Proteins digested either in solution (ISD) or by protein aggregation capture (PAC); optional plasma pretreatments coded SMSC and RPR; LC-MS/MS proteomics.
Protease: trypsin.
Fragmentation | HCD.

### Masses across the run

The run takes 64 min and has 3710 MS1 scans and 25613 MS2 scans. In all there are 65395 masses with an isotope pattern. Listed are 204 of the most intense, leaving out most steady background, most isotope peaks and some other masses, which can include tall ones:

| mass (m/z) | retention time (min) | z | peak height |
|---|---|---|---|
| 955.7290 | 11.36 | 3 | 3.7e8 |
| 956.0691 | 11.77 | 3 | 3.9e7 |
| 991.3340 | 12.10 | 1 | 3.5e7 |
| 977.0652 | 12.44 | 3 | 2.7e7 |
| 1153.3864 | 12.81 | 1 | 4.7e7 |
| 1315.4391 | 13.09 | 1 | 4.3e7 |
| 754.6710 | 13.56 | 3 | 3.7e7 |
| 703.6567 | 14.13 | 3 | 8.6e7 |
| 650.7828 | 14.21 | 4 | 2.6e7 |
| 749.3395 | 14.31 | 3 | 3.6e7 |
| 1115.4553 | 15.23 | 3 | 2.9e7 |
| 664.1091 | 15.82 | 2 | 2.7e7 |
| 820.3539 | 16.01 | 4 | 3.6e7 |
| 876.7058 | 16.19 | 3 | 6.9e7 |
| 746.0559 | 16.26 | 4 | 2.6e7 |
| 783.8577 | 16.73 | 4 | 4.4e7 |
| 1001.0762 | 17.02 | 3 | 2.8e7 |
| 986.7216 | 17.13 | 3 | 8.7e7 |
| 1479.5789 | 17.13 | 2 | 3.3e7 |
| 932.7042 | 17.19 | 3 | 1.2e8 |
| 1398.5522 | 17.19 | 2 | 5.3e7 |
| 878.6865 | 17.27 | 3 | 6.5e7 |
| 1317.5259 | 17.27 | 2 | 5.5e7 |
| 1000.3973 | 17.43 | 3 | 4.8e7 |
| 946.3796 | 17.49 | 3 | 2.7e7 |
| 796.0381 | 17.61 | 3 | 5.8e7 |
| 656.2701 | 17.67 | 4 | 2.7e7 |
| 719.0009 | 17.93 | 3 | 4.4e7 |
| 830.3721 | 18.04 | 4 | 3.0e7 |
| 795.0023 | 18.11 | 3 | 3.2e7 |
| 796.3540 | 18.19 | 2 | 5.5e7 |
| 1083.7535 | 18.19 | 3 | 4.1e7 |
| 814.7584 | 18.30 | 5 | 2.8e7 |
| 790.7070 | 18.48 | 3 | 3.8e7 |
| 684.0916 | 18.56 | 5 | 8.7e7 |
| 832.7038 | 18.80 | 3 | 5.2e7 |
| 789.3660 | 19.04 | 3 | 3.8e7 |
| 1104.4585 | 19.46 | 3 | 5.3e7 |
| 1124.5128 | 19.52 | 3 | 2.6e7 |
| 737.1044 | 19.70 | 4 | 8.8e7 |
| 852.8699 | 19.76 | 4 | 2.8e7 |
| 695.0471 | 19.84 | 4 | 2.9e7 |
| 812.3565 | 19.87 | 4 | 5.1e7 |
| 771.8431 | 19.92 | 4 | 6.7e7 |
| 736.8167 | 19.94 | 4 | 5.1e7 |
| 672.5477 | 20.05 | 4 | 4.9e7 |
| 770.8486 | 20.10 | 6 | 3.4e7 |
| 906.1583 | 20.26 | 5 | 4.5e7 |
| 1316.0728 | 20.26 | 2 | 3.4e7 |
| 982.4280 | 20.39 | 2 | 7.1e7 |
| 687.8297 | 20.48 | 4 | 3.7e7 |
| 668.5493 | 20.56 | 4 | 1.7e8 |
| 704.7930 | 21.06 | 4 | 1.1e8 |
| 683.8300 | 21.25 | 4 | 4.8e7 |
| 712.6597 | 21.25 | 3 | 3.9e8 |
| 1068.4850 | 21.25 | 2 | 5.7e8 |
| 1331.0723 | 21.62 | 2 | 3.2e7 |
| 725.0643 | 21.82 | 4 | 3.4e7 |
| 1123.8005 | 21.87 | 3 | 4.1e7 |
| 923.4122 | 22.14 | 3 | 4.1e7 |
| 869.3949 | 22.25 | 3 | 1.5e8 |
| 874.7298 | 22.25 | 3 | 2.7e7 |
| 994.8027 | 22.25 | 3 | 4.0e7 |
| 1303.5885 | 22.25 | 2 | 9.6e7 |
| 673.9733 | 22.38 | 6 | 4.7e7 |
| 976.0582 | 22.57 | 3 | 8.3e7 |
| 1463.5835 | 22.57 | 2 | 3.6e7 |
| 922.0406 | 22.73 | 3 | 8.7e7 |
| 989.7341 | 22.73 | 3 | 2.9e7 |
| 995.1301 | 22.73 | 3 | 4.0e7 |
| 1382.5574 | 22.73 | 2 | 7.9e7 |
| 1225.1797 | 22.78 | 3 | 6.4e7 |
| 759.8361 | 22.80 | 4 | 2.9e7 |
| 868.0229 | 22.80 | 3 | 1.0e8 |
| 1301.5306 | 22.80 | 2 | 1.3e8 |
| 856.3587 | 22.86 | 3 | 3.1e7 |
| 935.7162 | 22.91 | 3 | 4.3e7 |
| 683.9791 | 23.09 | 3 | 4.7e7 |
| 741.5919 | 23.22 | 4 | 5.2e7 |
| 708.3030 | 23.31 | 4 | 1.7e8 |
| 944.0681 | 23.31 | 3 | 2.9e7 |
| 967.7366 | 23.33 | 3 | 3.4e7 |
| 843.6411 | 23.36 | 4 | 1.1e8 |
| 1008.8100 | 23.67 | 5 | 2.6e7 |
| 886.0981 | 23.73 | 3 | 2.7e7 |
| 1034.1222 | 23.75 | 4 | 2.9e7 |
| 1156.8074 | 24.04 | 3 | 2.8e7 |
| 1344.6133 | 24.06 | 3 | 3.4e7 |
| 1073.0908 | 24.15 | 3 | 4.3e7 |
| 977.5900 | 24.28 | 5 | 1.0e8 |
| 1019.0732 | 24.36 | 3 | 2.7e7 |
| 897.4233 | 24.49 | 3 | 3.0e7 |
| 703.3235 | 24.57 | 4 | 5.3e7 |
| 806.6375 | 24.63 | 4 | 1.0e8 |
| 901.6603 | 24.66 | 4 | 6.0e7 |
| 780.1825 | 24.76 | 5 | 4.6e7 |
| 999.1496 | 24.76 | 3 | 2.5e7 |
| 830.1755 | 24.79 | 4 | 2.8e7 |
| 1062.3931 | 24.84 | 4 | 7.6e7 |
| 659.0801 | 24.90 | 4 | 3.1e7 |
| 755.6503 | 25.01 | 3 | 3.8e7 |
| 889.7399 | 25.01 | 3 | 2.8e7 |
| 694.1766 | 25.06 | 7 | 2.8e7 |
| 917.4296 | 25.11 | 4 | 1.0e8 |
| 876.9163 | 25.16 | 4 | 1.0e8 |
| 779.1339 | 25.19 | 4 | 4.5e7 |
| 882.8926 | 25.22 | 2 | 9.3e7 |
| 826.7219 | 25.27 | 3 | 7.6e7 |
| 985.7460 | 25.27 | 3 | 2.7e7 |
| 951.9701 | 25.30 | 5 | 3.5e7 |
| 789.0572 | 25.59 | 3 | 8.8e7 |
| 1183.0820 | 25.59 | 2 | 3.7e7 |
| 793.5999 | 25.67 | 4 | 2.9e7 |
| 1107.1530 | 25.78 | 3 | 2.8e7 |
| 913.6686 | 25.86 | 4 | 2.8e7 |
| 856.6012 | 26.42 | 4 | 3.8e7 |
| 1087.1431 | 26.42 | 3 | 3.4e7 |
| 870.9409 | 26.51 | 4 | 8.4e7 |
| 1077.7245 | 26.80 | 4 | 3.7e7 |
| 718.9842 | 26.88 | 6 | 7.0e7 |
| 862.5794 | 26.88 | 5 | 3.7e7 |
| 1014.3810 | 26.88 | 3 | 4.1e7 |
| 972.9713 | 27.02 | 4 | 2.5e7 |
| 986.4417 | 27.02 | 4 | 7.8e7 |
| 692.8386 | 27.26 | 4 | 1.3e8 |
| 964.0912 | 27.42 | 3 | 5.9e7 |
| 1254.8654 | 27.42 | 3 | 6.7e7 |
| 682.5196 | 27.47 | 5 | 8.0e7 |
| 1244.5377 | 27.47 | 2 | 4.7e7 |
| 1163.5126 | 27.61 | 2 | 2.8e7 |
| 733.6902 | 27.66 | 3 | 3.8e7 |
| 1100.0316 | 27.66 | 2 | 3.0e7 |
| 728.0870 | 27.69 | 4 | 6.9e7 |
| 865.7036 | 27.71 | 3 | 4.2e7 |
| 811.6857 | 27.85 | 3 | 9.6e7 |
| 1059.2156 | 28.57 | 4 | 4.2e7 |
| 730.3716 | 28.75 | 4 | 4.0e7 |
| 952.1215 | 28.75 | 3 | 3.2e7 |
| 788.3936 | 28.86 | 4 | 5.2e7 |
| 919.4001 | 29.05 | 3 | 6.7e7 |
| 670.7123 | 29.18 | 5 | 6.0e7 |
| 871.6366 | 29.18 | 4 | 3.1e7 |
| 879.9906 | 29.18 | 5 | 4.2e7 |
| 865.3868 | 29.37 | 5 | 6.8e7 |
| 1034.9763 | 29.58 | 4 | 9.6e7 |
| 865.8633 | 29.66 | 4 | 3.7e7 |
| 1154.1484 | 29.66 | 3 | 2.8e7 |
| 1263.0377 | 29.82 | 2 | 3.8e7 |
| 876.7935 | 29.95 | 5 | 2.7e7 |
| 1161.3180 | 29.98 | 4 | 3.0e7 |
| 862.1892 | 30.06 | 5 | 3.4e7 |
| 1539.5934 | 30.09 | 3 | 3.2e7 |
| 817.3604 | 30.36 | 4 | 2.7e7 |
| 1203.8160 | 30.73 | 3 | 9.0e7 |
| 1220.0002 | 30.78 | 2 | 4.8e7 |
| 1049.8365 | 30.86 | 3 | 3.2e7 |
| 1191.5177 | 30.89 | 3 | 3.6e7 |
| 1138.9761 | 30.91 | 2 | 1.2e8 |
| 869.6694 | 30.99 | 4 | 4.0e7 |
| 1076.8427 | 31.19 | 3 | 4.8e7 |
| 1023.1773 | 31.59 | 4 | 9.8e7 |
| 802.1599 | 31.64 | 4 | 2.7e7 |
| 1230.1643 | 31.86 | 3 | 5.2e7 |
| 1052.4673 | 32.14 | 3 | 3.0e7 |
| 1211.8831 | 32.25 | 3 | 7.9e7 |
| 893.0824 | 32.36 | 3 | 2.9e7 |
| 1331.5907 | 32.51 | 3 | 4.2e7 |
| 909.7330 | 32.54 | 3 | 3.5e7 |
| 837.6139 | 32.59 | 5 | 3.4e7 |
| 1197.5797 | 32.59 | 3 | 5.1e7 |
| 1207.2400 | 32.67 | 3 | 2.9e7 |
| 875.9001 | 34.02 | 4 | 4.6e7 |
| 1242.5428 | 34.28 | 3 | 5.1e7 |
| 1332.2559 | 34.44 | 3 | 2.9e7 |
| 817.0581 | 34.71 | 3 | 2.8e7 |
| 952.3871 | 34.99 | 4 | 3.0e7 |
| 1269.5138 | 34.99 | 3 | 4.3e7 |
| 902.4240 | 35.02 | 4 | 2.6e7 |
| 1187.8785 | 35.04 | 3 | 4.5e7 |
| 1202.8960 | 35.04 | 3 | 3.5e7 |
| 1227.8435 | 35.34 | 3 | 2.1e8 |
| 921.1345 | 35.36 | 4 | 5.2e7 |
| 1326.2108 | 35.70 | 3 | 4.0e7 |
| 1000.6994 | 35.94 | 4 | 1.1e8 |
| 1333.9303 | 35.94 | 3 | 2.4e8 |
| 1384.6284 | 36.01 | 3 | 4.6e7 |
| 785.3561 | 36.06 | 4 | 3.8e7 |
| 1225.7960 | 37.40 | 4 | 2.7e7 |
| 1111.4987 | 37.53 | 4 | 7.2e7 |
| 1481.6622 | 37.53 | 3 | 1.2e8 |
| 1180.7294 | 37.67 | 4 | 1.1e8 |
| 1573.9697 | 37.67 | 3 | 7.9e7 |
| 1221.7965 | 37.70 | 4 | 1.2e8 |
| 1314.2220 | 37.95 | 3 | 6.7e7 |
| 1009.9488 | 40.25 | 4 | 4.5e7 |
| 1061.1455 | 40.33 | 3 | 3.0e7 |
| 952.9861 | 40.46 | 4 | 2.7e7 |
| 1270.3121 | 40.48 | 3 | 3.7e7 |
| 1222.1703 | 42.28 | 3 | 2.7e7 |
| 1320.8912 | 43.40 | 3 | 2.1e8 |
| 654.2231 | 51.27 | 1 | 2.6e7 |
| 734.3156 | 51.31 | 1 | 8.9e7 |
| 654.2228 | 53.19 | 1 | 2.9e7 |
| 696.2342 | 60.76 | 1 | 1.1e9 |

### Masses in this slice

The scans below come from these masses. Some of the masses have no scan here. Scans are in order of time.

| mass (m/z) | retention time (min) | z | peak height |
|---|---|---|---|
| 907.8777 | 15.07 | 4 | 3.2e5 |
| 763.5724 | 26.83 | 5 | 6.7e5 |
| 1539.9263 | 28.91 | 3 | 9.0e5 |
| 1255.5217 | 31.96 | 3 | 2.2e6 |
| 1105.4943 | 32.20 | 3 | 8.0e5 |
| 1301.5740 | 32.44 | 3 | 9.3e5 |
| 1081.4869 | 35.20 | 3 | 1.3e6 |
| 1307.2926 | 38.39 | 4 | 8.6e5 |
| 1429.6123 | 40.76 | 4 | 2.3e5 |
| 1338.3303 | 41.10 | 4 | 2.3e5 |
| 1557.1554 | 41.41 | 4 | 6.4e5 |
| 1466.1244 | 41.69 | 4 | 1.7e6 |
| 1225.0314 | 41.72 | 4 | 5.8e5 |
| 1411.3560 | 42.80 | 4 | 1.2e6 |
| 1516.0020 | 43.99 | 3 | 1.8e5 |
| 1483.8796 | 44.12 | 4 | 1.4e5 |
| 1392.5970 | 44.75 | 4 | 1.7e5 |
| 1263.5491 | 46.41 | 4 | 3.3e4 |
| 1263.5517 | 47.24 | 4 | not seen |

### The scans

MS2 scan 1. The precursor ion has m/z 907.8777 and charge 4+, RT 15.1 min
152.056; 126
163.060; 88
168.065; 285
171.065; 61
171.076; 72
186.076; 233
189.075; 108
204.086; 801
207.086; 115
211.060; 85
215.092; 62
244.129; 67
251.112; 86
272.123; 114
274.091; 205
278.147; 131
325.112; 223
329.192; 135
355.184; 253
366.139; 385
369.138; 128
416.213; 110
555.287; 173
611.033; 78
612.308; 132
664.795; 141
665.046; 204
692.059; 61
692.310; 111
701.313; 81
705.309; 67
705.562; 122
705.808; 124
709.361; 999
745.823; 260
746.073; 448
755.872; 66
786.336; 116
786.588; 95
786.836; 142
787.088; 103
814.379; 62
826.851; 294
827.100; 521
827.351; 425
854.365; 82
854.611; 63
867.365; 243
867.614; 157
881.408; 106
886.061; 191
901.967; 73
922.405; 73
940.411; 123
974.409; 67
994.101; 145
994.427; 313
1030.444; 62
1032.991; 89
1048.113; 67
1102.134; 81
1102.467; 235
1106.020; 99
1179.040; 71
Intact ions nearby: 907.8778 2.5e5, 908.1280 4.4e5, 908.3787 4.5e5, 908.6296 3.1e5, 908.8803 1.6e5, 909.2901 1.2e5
Interpretation: unknown

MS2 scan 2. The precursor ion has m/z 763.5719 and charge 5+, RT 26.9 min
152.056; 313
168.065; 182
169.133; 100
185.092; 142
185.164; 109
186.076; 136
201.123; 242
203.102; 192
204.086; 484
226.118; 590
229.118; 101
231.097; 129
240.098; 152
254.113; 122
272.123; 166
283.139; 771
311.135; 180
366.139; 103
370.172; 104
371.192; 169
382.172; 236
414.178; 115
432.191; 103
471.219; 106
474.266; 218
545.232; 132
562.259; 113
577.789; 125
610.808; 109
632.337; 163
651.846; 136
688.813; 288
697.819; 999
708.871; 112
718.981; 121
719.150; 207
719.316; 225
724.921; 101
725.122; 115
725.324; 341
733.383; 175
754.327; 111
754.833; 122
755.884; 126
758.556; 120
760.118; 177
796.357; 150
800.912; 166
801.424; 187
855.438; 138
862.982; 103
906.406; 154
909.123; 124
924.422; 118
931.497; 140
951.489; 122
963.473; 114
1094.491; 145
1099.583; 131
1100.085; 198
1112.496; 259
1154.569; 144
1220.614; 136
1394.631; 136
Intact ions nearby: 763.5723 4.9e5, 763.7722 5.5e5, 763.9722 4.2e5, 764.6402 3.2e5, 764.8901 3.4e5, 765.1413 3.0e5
Interpretation: TTSVPTSSTTSTATTSTTSGPGTTPSPVPTTSTTSAPTTR
Probability: 0.60
Fragment matches: b2-H2O = 185.09; b2 = 203.10; b3-H2O = 272.12; b4-H2O = 371.19; y4 = 474.27; y12++ = 610.81; y6 = 632.34; y14++ = 708.87; y7 = 733.38; y16++ = 800.91; b10 = 963.47; y12 = 1220.61

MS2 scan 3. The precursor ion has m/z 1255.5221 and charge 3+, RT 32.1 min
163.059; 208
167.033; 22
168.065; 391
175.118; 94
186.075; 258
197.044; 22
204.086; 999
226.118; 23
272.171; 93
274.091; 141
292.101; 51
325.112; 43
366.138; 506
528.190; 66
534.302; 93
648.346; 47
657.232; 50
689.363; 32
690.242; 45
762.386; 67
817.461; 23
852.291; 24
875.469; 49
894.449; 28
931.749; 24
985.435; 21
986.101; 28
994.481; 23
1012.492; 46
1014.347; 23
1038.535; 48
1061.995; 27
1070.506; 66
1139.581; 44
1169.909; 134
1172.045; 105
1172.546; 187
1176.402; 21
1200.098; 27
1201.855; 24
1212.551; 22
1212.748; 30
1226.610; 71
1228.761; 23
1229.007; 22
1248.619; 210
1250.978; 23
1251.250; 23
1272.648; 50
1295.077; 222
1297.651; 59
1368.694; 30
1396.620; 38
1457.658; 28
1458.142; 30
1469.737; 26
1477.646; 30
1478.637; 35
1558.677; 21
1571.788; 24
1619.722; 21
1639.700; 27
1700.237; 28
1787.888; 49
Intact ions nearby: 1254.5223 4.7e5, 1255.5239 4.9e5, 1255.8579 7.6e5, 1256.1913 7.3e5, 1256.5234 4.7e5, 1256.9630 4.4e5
Interpretation: MDPPC[Carbamidomethyl]TNTTAASTYLNNPYVR plus an N-glycan near 1378 Da; its composition is open
Probability: 0.90
Fragment matches: oxonium HexNAc-2H2O = 168.07; y1 = 175.12; oxonium HexNAc-H2O = 186.08; oxonium HexNAc = 204.09; oxonium HexHexNAc = 366.14; oxonium Hex2HexNAc = 528.19; y4 = 534.30; y5 = 648.35; y6 = 762.39; y7 = 875.47; Y3+++ = 985.44; y8 = 1038.54; y19-NH3++ = 1062.00; y19++ = 1070.51; y9 = 1139.58; y10 = 1226.61; Y1++ = 1295.08; y11 = 1297.65; y12 = 1368.69; Y2++ = 1396.62; y13 = 1469.74; Y3++ = 1477.65; Y4++ = 1558.68; Y5++ = 1639.70

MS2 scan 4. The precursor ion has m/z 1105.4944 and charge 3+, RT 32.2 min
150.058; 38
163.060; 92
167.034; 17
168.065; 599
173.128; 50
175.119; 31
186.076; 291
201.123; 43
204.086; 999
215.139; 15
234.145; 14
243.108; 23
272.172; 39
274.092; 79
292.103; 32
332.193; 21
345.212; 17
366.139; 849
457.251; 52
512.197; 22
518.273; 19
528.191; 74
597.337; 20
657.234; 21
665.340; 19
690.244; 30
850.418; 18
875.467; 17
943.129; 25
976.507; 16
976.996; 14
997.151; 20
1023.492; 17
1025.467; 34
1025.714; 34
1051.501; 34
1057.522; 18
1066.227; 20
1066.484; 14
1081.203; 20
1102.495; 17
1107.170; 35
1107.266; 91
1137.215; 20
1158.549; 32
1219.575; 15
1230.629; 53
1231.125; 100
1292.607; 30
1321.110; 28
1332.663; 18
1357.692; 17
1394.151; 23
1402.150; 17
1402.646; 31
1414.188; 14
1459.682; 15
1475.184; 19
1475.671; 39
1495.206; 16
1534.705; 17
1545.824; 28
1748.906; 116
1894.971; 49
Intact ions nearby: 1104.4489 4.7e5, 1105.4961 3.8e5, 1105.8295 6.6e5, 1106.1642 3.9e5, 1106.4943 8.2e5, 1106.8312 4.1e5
Interpretation: unassigned

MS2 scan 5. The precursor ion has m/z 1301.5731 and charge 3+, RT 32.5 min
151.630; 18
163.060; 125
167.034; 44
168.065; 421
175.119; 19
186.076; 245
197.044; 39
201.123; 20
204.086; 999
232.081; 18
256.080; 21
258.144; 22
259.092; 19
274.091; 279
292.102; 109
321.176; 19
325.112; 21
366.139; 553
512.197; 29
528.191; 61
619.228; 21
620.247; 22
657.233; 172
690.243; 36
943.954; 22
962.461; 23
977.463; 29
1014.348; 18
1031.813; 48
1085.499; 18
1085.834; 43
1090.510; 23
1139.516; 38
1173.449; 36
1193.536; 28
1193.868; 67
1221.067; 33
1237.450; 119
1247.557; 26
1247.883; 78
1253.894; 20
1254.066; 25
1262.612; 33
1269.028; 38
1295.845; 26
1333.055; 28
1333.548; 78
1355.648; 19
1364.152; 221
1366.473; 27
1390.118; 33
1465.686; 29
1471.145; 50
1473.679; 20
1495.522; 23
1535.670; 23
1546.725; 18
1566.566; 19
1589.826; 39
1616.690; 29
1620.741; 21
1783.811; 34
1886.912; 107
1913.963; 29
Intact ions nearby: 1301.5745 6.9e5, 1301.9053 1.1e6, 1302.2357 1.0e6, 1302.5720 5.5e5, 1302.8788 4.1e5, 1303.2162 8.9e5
Interpretation: unknown

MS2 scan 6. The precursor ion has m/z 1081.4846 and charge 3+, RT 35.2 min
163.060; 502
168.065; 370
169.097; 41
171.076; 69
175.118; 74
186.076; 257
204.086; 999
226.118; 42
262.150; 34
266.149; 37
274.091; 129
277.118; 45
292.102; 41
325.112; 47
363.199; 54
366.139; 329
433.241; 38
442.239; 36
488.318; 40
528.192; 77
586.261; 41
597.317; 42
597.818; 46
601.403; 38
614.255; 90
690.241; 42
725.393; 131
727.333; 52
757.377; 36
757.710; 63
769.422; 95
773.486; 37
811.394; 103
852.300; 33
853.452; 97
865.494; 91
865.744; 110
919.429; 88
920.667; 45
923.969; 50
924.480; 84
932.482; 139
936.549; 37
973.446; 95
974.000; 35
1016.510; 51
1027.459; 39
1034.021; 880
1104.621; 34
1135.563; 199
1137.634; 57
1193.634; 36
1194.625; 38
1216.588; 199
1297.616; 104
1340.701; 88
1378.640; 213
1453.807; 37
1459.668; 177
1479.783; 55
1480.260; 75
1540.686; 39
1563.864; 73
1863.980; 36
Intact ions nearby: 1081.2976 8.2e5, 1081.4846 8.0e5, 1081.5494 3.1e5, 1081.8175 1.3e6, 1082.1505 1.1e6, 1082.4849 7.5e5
Interpretation: FEAEHISNYTALLLSR plus an N-glycan near 1378 Da; its composition is open
Probability: 0.90
Fragment matches: oxonium HexNAc-2H2O = 168.07; y1 = 175.12; oxonium HexNAc-H2O = 186.08; oxonium HexNAc = 204.09; y2 = 262.15; b2 = 277.12; oxonium HexHexNAc = 366.14; y4 = 488.32; oxonium Hex2HexNAc = 528.19; a5 = 586.26; y5 = 601.40; b5 = 614.26; b6 = 727.33; Y2+++ = 757.38; Y2+++ M+1 = 757.71; y7 = 773.49; Y3+++ = 811.39; Y5+++ = 919.43; Y0++ = 932.48; y8 = 936.55; Y1++ = 1034.02; Y2++ = 1135.56; Y3++ = 1216.59; Y4++ = 1297.62; Y5++ = 1378.64

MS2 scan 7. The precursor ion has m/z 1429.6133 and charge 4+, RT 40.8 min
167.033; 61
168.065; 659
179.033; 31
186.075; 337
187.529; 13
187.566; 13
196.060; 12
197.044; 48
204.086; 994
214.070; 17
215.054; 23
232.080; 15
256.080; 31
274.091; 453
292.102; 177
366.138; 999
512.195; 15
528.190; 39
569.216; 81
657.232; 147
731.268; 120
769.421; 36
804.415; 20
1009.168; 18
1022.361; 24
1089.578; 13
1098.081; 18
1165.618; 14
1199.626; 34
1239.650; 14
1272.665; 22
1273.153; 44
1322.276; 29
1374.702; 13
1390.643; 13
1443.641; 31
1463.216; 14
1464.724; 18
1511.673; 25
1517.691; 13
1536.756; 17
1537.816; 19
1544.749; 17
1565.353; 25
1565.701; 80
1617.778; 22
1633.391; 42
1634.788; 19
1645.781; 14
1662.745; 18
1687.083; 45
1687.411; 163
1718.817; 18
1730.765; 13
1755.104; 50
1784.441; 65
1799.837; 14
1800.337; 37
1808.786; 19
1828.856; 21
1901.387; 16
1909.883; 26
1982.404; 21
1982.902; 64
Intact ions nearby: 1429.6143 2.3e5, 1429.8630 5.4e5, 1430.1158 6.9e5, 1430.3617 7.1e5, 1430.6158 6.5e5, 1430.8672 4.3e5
Interpretation: unidentified

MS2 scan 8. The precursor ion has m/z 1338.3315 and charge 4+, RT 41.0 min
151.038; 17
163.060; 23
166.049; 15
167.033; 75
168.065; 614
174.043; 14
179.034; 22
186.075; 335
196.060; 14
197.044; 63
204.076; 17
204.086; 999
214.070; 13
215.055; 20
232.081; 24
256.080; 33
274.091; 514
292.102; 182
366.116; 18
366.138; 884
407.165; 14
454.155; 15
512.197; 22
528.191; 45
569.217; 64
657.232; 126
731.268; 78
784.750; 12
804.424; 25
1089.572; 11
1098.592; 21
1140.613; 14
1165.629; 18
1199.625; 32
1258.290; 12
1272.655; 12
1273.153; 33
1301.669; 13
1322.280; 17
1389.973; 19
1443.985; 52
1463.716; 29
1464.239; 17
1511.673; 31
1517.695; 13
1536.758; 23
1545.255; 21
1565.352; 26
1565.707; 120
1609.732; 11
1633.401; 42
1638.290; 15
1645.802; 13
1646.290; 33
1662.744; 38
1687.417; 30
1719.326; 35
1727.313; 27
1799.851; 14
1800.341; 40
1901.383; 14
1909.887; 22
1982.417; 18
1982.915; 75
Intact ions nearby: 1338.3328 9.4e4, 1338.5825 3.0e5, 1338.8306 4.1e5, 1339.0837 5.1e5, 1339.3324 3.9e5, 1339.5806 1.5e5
Interpretation: unidentified

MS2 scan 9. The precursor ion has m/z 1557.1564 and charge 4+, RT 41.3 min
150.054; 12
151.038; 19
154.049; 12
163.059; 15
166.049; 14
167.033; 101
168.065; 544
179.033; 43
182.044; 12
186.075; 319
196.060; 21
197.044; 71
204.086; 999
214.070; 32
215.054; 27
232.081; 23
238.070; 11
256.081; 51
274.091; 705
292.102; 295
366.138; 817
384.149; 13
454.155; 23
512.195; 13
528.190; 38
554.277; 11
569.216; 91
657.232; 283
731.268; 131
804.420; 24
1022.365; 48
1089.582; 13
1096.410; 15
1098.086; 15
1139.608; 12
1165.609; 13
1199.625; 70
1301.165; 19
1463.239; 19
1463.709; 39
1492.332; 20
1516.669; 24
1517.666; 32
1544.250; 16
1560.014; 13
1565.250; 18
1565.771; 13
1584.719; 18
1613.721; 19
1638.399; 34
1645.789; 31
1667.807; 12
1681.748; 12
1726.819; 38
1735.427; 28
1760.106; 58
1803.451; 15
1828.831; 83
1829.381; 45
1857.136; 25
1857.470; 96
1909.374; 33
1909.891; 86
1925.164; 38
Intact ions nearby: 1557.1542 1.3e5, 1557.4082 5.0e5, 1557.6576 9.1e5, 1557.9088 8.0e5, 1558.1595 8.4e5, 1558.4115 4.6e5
Interpretation: unidentified

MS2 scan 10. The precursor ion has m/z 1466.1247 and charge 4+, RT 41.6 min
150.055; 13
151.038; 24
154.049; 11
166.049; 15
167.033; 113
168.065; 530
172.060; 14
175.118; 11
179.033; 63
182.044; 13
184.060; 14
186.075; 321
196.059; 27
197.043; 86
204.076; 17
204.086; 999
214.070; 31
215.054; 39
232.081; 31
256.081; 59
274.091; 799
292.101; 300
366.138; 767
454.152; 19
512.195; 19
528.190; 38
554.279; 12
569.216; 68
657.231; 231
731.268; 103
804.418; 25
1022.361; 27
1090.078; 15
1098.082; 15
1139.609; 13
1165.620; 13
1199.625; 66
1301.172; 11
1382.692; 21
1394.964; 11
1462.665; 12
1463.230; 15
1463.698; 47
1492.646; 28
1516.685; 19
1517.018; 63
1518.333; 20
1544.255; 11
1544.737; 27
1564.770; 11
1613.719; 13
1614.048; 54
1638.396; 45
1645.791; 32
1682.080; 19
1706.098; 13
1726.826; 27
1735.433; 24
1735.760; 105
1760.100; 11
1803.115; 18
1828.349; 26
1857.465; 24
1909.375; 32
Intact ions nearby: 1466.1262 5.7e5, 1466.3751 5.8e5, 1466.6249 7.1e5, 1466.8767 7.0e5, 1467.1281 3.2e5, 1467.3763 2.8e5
Interpretation: LGSFEGLVNLTFIHLQHNR carrying about 3664 Da of N-glycan of unsettled composition, taking the precursor as the M+2 isotope peak
Probability: 0.90
Fragment matches: oxonium HexNAc-2H2O = 168.07; y1 = 175.12; oxonium HexNAc-H2O = 186.08; oxonium HexNAc = 204.09; oxonium NeuAc-H2O = 274.09; oxonium NeuAc = 292.10; oxonium HexHexNAc = 366.14; oxonium HexHexNAcFuc = 512.20; oxonium Hex2HexNAc = 528.19; y4 = 554.28; oxonium HexHexNAcNeuAc = 657.23; y6 = 804.42; Y0++ = 1098.08; y9 = 1165.62; Y1++ = 1199.63; Y2++ = 1301.17; Y4++ = 1463.23; Y5++ = 1544.26

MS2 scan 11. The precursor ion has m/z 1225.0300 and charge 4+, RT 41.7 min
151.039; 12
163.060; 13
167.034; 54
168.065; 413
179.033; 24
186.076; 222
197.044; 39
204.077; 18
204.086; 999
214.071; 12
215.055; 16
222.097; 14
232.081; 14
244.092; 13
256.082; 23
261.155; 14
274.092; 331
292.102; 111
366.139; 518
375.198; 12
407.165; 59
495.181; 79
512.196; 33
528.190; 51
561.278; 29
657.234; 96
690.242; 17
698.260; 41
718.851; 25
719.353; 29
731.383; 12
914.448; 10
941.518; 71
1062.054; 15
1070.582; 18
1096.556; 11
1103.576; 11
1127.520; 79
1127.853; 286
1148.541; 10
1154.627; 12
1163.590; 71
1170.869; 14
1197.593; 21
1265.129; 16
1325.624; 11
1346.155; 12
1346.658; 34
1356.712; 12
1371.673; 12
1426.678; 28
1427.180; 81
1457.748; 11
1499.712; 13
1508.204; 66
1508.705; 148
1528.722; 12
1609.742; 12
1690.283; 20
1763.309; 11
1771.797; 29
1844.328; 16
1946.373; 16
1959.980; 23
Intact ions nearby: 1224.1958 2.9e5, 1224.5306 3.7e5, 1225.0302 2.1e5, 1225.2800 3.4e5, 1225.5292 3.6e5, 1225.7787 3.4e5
Interpretation: none found

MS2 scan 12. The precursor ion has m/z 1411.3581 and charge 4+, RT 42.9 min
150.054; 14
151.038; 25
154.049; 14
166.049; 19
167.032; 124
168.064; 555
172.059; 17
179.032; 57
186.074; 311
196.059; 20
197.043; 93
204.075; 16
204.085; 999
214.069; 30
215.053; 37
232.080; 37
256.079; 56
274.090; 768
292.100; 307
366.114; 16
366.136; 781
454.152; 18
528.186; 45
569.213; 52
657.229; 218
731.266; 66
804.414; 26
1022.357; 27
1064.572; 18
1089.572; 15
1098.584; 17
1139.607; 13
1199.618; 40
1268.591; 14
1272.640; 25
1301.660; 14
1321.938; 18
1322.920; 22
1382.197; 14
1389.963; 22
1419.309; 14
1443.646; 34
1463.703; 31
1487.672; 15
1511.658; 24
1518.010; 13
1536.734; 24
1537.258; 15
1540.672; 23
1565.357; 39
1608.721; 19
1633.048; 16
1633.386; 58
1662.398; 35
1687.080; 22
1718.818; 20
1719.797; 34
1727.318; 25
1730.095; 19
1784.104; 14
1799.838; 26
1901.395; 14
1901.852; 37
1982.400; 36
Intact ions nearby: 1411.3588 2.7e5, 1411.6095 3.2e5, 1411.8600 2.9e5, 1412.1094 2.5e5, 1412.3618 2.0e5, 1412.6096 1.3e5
Interpretation: no peptide assigned

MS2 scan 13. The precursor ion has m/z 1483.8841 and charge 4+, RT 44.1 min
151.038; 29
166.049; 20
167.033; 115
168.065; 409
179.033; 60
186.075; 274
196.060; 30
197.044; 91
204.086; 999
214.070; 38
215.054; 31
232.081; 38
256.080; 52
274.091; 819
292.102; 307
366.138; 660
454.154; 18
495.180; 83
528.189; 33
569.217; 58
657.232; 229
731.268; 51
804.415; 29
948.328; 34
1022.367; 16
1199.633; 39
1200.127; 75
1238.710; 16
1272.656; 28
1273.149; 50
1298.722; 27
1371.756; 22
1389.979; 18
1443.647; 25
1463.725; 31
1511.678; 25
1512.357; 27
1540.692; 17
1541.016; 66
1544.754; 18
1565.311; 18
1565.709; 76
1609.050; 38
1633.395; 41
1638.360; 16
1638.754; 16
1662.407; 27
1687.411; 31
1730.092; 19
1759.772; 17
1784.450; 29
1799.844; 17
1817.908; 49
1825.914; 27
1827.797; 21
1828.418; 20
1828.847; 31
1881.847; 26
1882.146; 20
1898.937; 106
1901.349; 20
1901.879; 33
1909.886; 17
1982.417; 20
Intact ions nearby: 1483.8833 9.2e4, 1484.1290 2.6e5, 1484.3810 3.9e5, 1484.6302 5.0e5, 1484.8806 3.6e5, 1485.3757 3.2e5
Interpretation: not identified

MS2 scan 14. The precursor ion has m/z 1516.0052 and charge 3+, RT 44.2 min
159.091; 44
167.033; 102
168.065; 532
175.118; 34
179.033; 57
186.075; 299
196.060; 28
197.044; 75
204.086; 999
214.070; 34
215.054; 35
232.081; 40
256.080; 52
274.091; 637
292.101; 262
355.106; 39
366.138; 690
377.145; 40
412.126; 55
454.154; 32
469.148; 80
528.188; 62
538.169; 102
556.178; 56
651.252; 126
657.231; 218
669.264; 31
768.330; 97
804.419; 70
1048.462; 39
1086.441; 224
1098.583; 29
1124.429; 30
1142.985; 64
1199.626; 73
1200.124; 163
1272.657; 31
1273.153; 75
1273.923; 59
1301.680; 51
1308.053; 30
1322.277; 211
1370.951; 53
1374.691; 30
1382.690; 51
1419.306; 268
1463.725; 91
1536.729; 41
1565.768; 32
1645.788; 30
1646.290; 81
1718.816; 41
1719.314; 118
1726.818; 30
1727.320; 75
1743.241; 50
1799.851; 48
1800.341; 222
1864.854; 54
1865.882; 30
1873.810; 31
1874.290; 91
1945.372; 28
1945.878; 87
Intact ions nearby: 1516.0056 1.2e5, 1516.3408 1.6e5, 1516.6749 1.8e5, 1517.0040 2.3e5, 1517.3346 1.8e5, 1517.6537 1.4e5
Interpretation: unassigned

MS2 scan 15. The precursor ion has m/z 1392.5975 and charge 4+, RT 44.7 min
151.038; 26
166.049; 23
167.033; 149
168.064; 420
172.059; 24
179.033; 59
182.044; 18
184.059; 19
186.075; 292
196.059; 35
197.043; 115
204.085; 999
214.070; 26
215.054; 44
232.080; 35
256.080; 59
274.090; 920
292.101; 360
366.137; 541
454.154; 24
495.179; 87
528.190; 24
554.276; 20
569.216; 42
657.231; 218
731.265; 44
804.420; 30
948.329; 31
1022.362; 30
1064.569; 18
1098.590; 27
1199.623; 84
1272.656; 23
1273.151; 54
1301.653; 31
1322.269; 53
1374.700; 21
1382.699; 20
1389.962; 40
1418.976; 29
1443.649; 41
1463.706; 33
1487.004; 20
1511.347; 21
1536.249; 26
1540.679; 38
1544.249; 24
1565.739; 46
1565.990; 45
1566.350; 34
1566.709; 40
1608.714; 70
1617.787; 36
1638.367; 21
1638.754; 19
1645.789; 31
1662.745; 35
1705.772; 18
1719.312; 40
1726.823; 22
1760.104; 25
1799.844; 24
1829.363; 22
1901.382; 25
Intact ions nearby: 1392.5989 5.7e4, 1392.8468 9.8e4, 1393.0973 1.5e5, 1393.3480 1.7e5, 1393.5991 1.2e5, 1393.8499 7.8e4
Interpretation: none found

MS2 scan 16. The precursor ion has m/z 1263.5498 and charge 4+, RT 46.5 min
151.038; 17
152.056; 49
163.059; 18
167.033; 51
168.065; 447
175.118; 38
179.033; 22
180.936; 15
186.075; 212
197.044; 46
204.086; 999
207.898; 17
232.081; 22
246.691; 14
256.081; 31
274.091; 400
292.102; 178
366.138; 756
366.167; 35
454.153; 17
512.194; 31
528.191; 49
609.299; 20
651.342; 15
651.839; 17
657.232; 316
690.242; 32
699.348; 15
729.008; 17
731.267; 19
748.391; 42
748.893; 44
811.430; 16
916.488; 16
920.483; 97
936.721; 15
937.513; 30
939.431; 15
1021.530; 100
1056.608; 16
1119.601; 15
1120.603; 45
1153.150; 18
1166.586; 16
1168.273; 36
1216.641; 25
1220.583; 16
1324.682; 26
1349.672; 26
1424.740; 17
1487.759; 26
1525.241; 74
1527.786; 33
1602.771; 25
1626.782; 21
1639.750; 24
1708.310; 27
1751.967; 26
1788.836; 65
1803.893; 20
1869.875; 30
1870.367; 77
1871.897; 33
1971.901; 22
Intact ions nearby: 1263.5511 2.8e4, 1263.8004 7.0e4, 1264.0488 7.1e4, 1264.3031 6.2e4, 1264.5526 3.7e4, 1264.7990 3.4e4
Interpretation: ANLSSQALQMSLDYGFVTPLTSM[Oxidation]SIR with an N-glycan of about 2205 Da, composition not settled
Probability: 0.90
Fragment matches: oxonium HexNAc-2H2O = 168.07; y1 = 175.12; oxonium HexNAc-H2O = 186.08; oxonium HexNAc = 204.09; oxonium NeuAc-H2O = 274.09; oxonium NeuAc = 292.10; oxonium HexHexNAc = 366.14; oxonium Hex2HexNAc = 528.19; y5 = 609.30; oxonium HexHexNAcNeuAc = 657.23; y8 = 920.48; y9 = 1021.53; y10 = 1120.60; y12 = 1324.68; y13 = 1487.76; Y1++ = 1525.24; y14 = 1602.77; Y2++ = 1626.78; Y4++ = 1788.84; Y5++ = 1869.88; Y5++ M+1 = 1870.37

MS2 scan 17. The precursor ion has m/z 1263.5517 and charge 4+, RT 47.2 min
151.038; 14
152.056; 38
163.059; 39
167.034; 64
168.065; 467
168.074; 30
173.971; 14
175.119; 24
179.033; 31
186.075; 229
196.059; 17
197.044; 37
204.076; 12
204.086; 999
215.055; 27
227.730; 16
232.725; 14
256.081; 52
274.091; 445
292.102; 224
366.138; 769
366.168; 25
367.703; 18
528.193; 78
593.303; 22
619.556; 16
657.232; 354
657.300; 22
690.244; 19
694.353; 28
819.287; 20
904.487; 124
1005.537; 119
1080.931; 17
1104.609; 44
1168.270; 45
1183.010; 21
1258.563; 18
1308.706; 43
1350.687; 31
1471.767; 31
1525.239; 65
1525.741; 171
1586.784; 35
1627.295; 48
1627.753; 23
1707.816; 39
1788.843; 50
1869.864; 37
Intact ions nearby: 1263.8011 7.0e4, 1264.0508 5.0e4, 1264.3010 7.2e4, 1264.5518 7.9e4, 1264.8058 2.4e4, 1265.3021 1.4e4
Interpretation: AN[Glycan:HexNAc4Hex5NeuAc2]LSSQALQM[Oxidation]SLDYGFVTPLTSMSIR
Probability: 0.90
Fragment matches: oxonium HexNAc-2H2O = 168.07; b2-H2O = 168.07; y1 = 175.12; oxonium HexNAc-H2O = 186.08; oxonium HexNAc = 204.09; oxonium NeuAc-H2O = 274.09; oxonium NeuAc = 292.10; oxonium HexHexNAc = 366.14; oxonium Hex2HexNAc = 528.19; y5 = 593.30; oxonium HexHexNAcNeuAc = 657.23; y6 = 694.35; y8 = 904.49; y9 = 1005.54; y10 = 1104.61; y12 = 1308.71; y13 = 1471.77; Y1++ = 1525.24; Y1++ M+1 = 1525.74; y14 = 1586.78; Y3++ = 1707.82; Y4++ = 1788.84; Y5++ = 1869.86

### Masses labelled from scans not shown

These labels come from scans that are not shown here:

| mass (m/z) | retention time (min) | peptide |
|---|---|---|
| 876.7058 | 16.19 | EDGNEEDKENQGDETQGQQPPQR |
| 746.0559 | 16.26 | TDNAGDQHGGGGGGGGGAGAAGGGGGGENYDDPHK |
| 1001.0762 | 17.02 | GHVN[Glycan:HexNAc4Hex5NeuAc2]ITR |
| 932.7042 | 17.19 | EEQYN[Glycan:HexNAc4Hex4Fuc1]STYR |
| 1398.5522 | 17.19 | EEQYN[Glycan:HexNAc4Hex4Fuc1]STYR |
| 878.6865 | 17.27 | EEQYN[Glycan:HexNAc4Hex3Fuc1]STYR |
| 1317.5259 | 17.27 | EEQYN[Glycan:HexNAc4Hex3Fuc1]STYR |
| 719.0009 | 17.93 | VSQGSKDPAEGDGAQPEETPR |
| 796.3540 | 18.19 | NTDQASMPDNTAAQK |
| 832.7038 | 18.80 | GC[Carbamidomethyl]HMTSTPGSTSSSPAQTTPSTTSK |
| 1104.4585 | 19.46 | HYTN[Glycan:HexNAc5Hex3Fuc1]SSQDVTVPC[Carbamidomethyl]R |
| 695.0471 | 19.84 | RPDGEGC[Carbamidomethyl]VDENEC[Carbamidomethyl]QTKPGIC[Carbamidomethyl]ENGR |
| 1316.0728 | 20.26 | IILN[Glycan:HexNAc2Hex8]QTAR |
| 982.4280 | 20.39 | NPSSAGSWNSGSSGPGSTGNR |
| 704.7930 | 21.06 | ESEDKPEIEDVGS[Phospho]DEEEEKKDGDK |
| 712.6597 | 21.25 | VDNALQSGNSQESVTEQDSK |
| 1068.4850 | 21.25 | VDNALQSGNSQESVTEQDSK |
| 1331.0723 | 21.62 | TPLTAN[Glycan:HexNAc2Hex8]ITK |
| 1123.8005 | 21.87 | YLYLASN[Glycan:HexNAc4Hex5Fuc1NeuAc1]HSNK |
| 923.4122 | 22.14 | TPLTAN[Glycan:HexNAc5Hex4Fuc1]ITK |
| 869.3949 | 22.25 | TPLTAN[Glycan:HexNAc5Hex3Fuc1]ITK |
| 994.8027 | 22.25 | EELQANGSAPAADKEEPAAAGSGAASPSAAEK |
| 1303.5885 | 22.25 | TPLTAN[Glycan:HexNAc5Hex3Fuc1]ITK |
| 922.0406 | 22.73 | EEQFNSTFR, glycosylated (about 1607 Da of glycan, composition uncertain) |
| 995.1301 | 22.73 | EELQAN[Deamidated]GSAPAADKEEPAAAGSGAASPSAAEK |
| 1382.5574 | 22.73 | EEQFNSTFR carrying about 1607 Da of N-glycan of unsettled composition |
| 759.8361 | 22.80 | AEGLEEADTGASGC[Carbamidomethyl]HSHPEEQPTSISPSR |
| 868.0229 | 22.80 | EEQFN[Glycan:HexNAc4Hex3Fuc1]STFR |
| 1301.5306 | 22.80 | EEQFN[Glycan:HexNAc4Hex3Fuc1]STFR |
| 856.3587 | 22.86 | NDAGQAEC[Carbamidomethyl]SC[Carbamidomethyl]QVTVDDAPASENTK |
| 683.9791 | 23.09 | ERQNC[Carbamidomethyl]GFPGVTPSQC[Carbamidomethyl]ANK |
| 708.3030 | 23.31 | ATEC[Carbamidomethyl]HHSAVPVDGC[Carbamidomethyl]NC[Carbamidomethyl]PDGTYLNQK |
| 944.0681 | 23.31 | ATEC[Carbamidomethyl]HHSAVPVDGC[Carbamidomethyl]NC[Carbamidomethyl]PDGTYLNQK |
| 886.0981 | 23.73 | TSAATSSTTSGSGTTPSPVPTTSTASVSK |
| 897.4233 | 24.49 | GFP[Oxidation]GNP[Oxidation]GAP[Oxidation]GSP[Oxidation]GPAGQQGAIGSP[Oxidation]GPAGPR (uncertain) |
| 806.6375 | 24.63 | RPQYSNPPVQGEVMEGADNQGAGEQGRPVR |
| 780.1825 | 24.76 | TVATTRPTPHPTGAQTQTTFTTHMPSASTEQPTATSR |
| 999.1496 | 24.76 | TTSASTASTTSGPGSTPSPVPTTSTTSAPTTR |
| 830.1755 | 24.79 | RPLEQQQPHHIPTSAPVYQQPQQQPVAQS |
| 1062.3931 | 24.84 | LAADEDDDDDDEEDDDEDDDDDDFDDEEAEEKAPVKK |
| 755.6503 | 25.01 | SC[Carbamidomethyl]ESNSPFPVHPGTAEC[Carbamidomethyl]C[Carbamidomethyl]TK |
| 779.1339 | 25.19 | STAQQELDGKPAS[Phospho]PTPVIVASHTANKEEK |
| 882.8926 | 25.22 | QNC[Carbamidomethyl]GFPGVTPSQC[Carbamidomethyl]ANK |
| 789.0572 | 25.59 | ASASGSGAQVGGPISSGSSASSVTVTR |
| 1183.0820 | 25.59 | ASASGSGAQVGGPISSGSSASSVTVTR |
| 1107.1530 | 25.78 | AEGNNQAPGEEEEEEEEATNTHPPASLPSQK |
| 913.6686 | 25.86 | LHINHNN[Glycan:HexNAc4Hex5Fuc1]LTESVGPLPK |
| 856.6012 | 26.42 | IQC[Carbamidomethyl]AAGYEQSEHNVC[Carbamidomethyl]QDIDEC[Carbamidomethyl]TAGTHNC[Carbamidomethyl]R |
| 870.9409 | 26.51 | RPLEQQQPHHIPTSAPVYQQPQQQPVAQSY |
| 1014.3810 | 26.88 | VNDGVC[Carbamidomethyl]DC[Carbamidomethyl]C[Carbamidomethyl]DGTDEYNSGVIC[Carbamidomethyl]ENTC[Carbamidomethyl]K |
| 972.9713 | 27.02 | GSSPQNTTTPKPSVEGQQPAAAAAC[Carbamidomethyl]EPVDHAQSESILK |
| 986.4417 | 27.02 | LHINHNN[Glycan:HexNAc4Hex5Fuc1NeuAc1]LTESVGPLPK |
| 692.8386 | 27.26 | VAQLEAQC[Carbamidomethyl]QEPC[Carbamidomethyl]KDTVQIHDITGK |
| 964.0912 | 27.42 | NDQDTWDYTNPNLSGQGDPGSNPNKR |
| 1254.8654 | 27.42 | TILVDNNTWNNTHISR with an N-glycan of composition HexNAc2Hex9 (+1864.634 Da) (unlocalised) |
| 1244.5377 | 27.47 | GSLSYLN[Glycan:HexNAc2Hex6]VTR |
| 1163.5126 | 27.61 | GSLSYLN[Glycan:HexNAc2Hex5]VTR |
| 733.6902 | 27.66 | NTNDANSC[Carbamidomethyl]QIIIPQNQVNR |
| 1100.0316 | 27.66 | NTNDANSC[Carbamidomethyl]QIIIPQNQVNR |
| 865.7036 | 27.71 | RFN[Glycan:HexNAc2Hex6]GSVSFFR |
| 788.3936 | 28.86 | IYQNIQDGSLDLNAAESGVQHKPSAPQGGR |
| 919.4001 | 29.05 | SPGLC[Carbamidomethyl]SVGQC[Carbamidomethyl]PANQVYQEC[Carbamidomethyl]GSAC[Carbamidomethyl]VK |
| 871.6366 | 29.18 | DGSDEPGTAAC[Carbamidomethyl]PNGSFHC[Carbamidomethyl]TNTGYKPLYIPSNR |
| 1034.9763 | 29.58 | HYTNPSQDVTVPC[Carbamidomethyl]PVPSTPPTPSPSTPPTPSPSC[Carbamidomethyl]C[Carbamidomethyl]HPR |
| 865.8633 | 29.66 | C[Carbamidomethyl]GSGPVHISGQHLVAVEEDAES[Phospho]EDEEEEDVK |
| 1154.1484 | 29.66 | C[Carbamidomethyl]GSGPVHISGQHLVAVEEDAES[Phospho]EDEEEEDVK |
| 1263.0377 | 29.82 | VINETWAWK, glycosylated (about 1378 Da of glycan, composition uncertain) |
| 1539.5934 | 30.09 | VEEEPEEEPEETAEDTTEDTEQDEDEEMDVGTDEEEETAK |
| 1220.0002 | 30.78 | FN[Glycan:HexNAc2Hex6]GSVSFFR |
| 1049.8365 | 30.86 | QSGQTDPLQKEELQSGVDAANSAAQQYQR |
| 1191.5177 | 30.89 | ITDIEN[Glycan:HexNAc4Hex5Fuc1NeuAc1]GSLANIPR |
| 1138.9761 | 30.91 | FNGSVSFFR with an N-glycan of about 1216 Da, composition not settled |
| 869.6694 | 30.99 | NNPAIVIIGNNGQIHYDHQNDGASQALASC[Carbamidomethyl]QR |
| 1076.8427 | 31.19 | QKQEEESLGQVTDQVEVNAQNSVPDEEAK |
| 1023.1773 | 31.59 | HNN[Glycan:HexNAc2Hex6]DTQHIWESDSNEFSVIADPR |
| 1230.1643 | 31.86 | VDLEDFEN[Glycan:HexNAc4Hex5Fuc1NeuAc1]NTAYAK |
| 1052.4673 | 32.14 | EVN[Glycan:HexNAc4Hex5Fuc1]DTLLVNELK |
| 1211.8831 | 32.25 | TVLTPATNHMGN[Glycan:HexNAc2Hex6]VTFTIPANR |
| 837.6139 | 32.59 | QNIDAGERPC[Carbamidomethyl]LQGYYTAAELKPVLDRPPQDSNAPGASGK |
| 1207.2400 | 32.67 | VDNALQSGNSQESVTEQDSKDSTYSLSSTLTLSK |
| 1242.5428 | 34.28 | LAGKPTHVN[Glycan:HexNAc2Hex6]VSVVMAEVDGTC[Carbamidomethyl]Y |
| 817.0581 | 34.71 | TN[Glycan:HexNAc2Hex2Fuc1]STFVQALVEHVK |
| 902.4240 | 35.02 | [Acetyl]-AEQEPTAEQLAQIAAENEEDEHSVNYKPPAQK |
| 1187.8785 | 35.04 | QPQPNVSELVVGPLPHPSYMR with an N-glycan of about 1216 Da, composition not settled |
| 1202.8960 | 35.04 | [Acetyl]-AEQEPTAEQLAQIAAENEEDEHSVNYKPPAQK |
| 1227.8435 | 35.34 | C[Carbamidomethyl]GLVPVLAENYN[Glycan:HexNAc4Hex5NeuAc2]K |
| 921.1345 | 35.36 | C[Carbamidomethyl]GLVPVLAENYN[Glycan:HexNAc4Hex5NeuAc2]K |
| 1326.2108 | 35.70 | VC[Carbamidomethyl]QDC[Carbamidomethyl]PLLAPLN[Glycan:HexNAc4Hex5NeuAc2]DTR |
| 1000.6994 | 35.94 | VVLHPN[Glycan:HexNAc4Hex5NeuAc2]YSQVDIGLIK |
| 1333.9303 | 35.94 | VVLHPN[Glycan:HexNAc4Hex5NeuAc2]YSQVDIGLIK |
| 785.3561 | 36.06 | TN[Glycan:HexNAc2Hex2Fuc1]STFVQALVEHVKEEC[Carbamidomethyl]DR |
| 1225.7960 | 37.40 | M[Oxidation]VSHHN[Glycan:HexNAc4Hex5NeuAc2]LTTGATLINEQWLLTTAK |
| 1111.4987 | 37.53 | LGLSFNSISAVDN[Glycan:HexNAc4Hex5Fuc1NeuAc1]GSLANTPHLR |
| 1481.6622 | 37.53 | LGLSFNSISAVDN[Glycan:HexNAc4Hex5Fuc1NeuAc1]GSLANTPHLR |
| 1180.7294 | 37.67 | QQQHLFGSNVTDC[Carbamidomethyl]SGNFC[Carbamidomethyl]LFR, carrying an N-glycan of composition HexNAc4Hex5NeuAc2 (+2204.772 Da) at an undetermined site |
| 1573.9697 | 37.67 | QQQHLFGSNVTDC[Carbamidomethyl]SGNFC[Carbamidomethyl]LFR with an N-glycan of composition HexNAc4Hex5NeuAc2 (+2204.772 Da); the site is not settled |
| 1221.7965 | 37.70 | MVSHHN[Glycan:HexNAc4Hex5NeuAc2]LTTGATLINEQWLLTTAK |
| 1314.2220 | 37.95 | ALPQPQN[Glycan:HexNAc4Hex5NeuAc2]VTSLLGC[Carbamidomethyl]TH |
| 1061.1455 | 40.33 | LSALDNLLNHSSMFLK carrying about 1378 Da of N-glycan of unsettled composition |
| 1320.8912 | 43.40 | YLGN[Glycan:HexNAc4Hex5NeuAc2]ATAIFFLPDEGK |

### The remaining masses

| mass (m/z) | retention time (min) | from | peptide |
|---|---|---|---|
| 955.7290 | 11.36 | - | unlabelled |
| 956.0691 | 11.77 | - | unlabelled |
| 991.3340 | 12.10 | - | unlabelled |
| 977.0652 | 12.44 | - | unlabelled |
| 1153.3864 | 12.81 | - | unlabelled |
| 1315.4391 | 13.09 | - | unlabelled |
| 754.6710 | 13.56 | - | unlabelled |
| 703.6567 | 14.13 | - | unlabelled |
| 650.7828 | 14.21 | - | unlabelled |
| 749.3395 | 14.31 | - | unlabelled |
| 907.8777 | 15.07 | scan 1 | unlabelled |
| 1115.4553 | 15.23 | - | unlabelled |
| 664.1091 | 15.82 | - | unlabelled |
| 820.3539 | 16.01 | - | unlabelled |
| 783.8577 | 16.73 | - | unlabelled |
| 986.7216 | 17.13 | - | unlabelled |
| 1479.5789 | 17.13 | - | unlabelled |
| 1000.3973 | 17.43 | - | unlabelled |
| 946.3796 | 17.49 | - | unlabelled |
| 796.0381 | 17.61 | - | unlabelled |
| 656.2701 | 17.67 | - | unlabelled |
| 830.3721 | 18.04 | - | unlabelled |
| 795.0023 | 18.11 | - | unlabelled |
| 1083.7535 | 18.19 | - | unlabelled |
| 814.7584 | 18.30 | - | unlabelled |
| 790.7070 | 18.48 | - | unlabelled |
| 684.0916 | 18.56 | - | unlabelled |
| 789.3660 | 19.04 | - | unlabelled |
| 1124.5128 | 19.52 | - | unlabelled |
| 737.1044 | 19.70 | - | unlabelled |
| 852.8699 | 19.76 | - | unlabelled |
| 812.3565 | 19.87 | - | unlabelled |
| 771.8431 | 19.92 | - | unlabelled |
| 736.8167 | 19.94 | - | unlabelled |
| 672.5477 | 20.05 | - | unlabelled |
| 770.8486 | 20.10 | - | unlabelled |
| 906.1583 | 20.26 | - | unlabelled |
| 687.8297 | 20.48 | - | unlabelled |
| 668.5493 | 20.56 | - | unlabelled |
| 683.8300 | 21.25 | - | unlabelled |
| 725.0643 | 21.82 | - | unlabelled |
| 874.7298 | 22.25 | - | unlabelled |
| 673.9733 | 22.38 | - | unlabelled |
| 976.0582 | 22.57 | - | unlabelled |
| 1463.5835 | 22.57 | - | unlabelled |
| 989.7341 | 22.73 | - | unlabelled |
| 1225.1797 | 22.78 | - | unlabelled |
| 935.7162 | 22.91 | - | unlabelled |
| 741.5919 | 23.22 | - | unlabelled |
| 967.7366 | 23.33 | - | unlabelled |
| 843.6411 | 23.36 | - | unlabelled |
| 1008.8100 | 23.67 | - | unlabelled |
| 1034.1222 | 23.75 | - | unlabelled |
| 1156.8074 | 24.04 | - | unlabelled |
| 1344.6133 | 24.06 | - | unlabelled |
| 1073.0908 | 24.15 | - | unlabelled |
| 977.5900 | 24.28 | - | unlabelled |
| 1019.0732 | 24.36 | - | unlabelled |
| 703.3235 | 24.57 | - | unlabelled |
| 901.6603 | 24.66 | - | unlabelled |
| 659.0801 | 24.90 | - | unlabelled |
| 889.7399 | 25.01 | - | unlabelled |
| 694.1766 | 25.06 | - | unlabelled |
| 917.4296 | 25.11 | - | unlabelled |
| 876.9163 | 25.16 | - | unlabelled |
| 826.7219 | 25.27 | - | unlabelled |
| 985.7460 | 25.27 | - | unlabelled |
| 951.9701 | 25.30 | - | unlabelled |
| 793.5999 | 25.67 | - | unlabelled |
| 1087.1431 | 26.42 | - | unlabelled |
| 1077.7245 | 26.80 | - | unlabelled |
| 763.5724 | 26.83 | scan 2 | TTSVPTSSTTSTATTSTTSGPGTTPSPVPTTSTTSAPTTR (uncertain) |
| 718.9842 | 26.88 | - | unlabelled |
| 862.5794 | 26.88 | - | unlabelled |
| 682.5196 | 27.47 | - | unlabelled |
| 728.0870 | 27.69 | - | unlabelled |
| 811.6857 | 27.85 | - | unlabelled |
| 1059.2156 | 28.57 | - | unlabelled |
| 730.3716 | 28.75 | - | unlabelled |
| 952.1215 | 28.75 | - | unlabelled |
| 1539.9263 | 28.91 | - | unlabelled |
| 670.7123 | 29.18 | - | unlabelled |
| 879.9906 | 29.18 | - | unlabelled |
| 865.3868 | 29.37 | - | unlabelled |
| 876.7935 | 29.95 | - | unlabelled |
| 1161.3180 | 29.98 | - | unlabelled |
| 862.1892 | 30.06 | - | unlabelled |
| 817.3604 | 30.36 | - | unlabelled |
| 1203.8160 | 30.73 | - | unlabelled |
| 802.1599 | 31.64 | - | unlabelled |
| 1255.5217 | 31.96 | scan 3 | MDPPC[Carbamidomethyl]TNTTAASTYLNNPYVR carrying about 1378 Da of N-glycan of unsettled composition |
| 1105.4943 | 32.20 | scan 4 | unlabelled |
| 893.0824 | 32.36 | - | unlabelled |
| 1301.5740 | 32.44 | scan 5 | unlabelled |
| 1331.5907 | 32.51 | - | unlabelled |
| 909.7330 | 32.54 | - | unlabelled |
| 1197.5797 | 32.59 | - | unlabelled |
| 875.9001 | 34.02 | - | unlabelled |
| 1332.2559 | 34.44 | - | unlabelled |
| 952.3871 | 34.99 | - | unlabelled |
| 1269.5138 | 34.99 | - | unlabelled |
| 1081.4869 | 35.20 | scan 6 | FEAEHISNYTALLLSR with an N-glycan of about 1378 Da, composition not settled |
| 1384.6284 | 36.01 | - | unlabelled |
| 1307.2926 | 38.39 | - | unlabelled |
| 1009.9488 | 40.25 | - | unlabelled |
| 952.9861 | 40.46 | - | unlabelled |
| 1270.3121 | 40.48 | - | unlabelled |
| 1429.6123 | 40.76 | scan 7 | unlabelled |
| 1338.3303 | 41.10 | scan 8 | unlabelled |
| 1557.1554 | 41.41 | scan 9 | unlabelled |
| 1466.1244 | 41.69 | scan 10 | LGSFEGLVNLTFIHLQHNR with an N-glycan of about 3664 Da, composition not settled, taking the precursor as the M+2 isotope peak |
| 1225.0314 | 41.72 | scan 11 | unlabelled |
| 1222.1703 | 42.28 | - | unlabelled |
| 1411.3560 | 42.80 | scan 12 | unlabelled |
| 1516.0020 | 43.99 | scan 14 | unlabelled |
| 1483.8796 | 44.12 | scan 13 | unlabelled |
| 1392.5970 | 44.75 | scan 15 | unlabelled |
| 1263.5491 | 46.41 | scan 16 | ANLSSQALQMSLDYGFVTPLTSM[Oxidation]SIR with an N-glycan of about 2205 Da, composition not settled |
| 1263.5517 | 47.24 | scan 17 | AN[Glycan:HexNAc4Hex5NeuAc2]LSSQALQM[Oxidation]SLDYGFVTPLTSMSIR |
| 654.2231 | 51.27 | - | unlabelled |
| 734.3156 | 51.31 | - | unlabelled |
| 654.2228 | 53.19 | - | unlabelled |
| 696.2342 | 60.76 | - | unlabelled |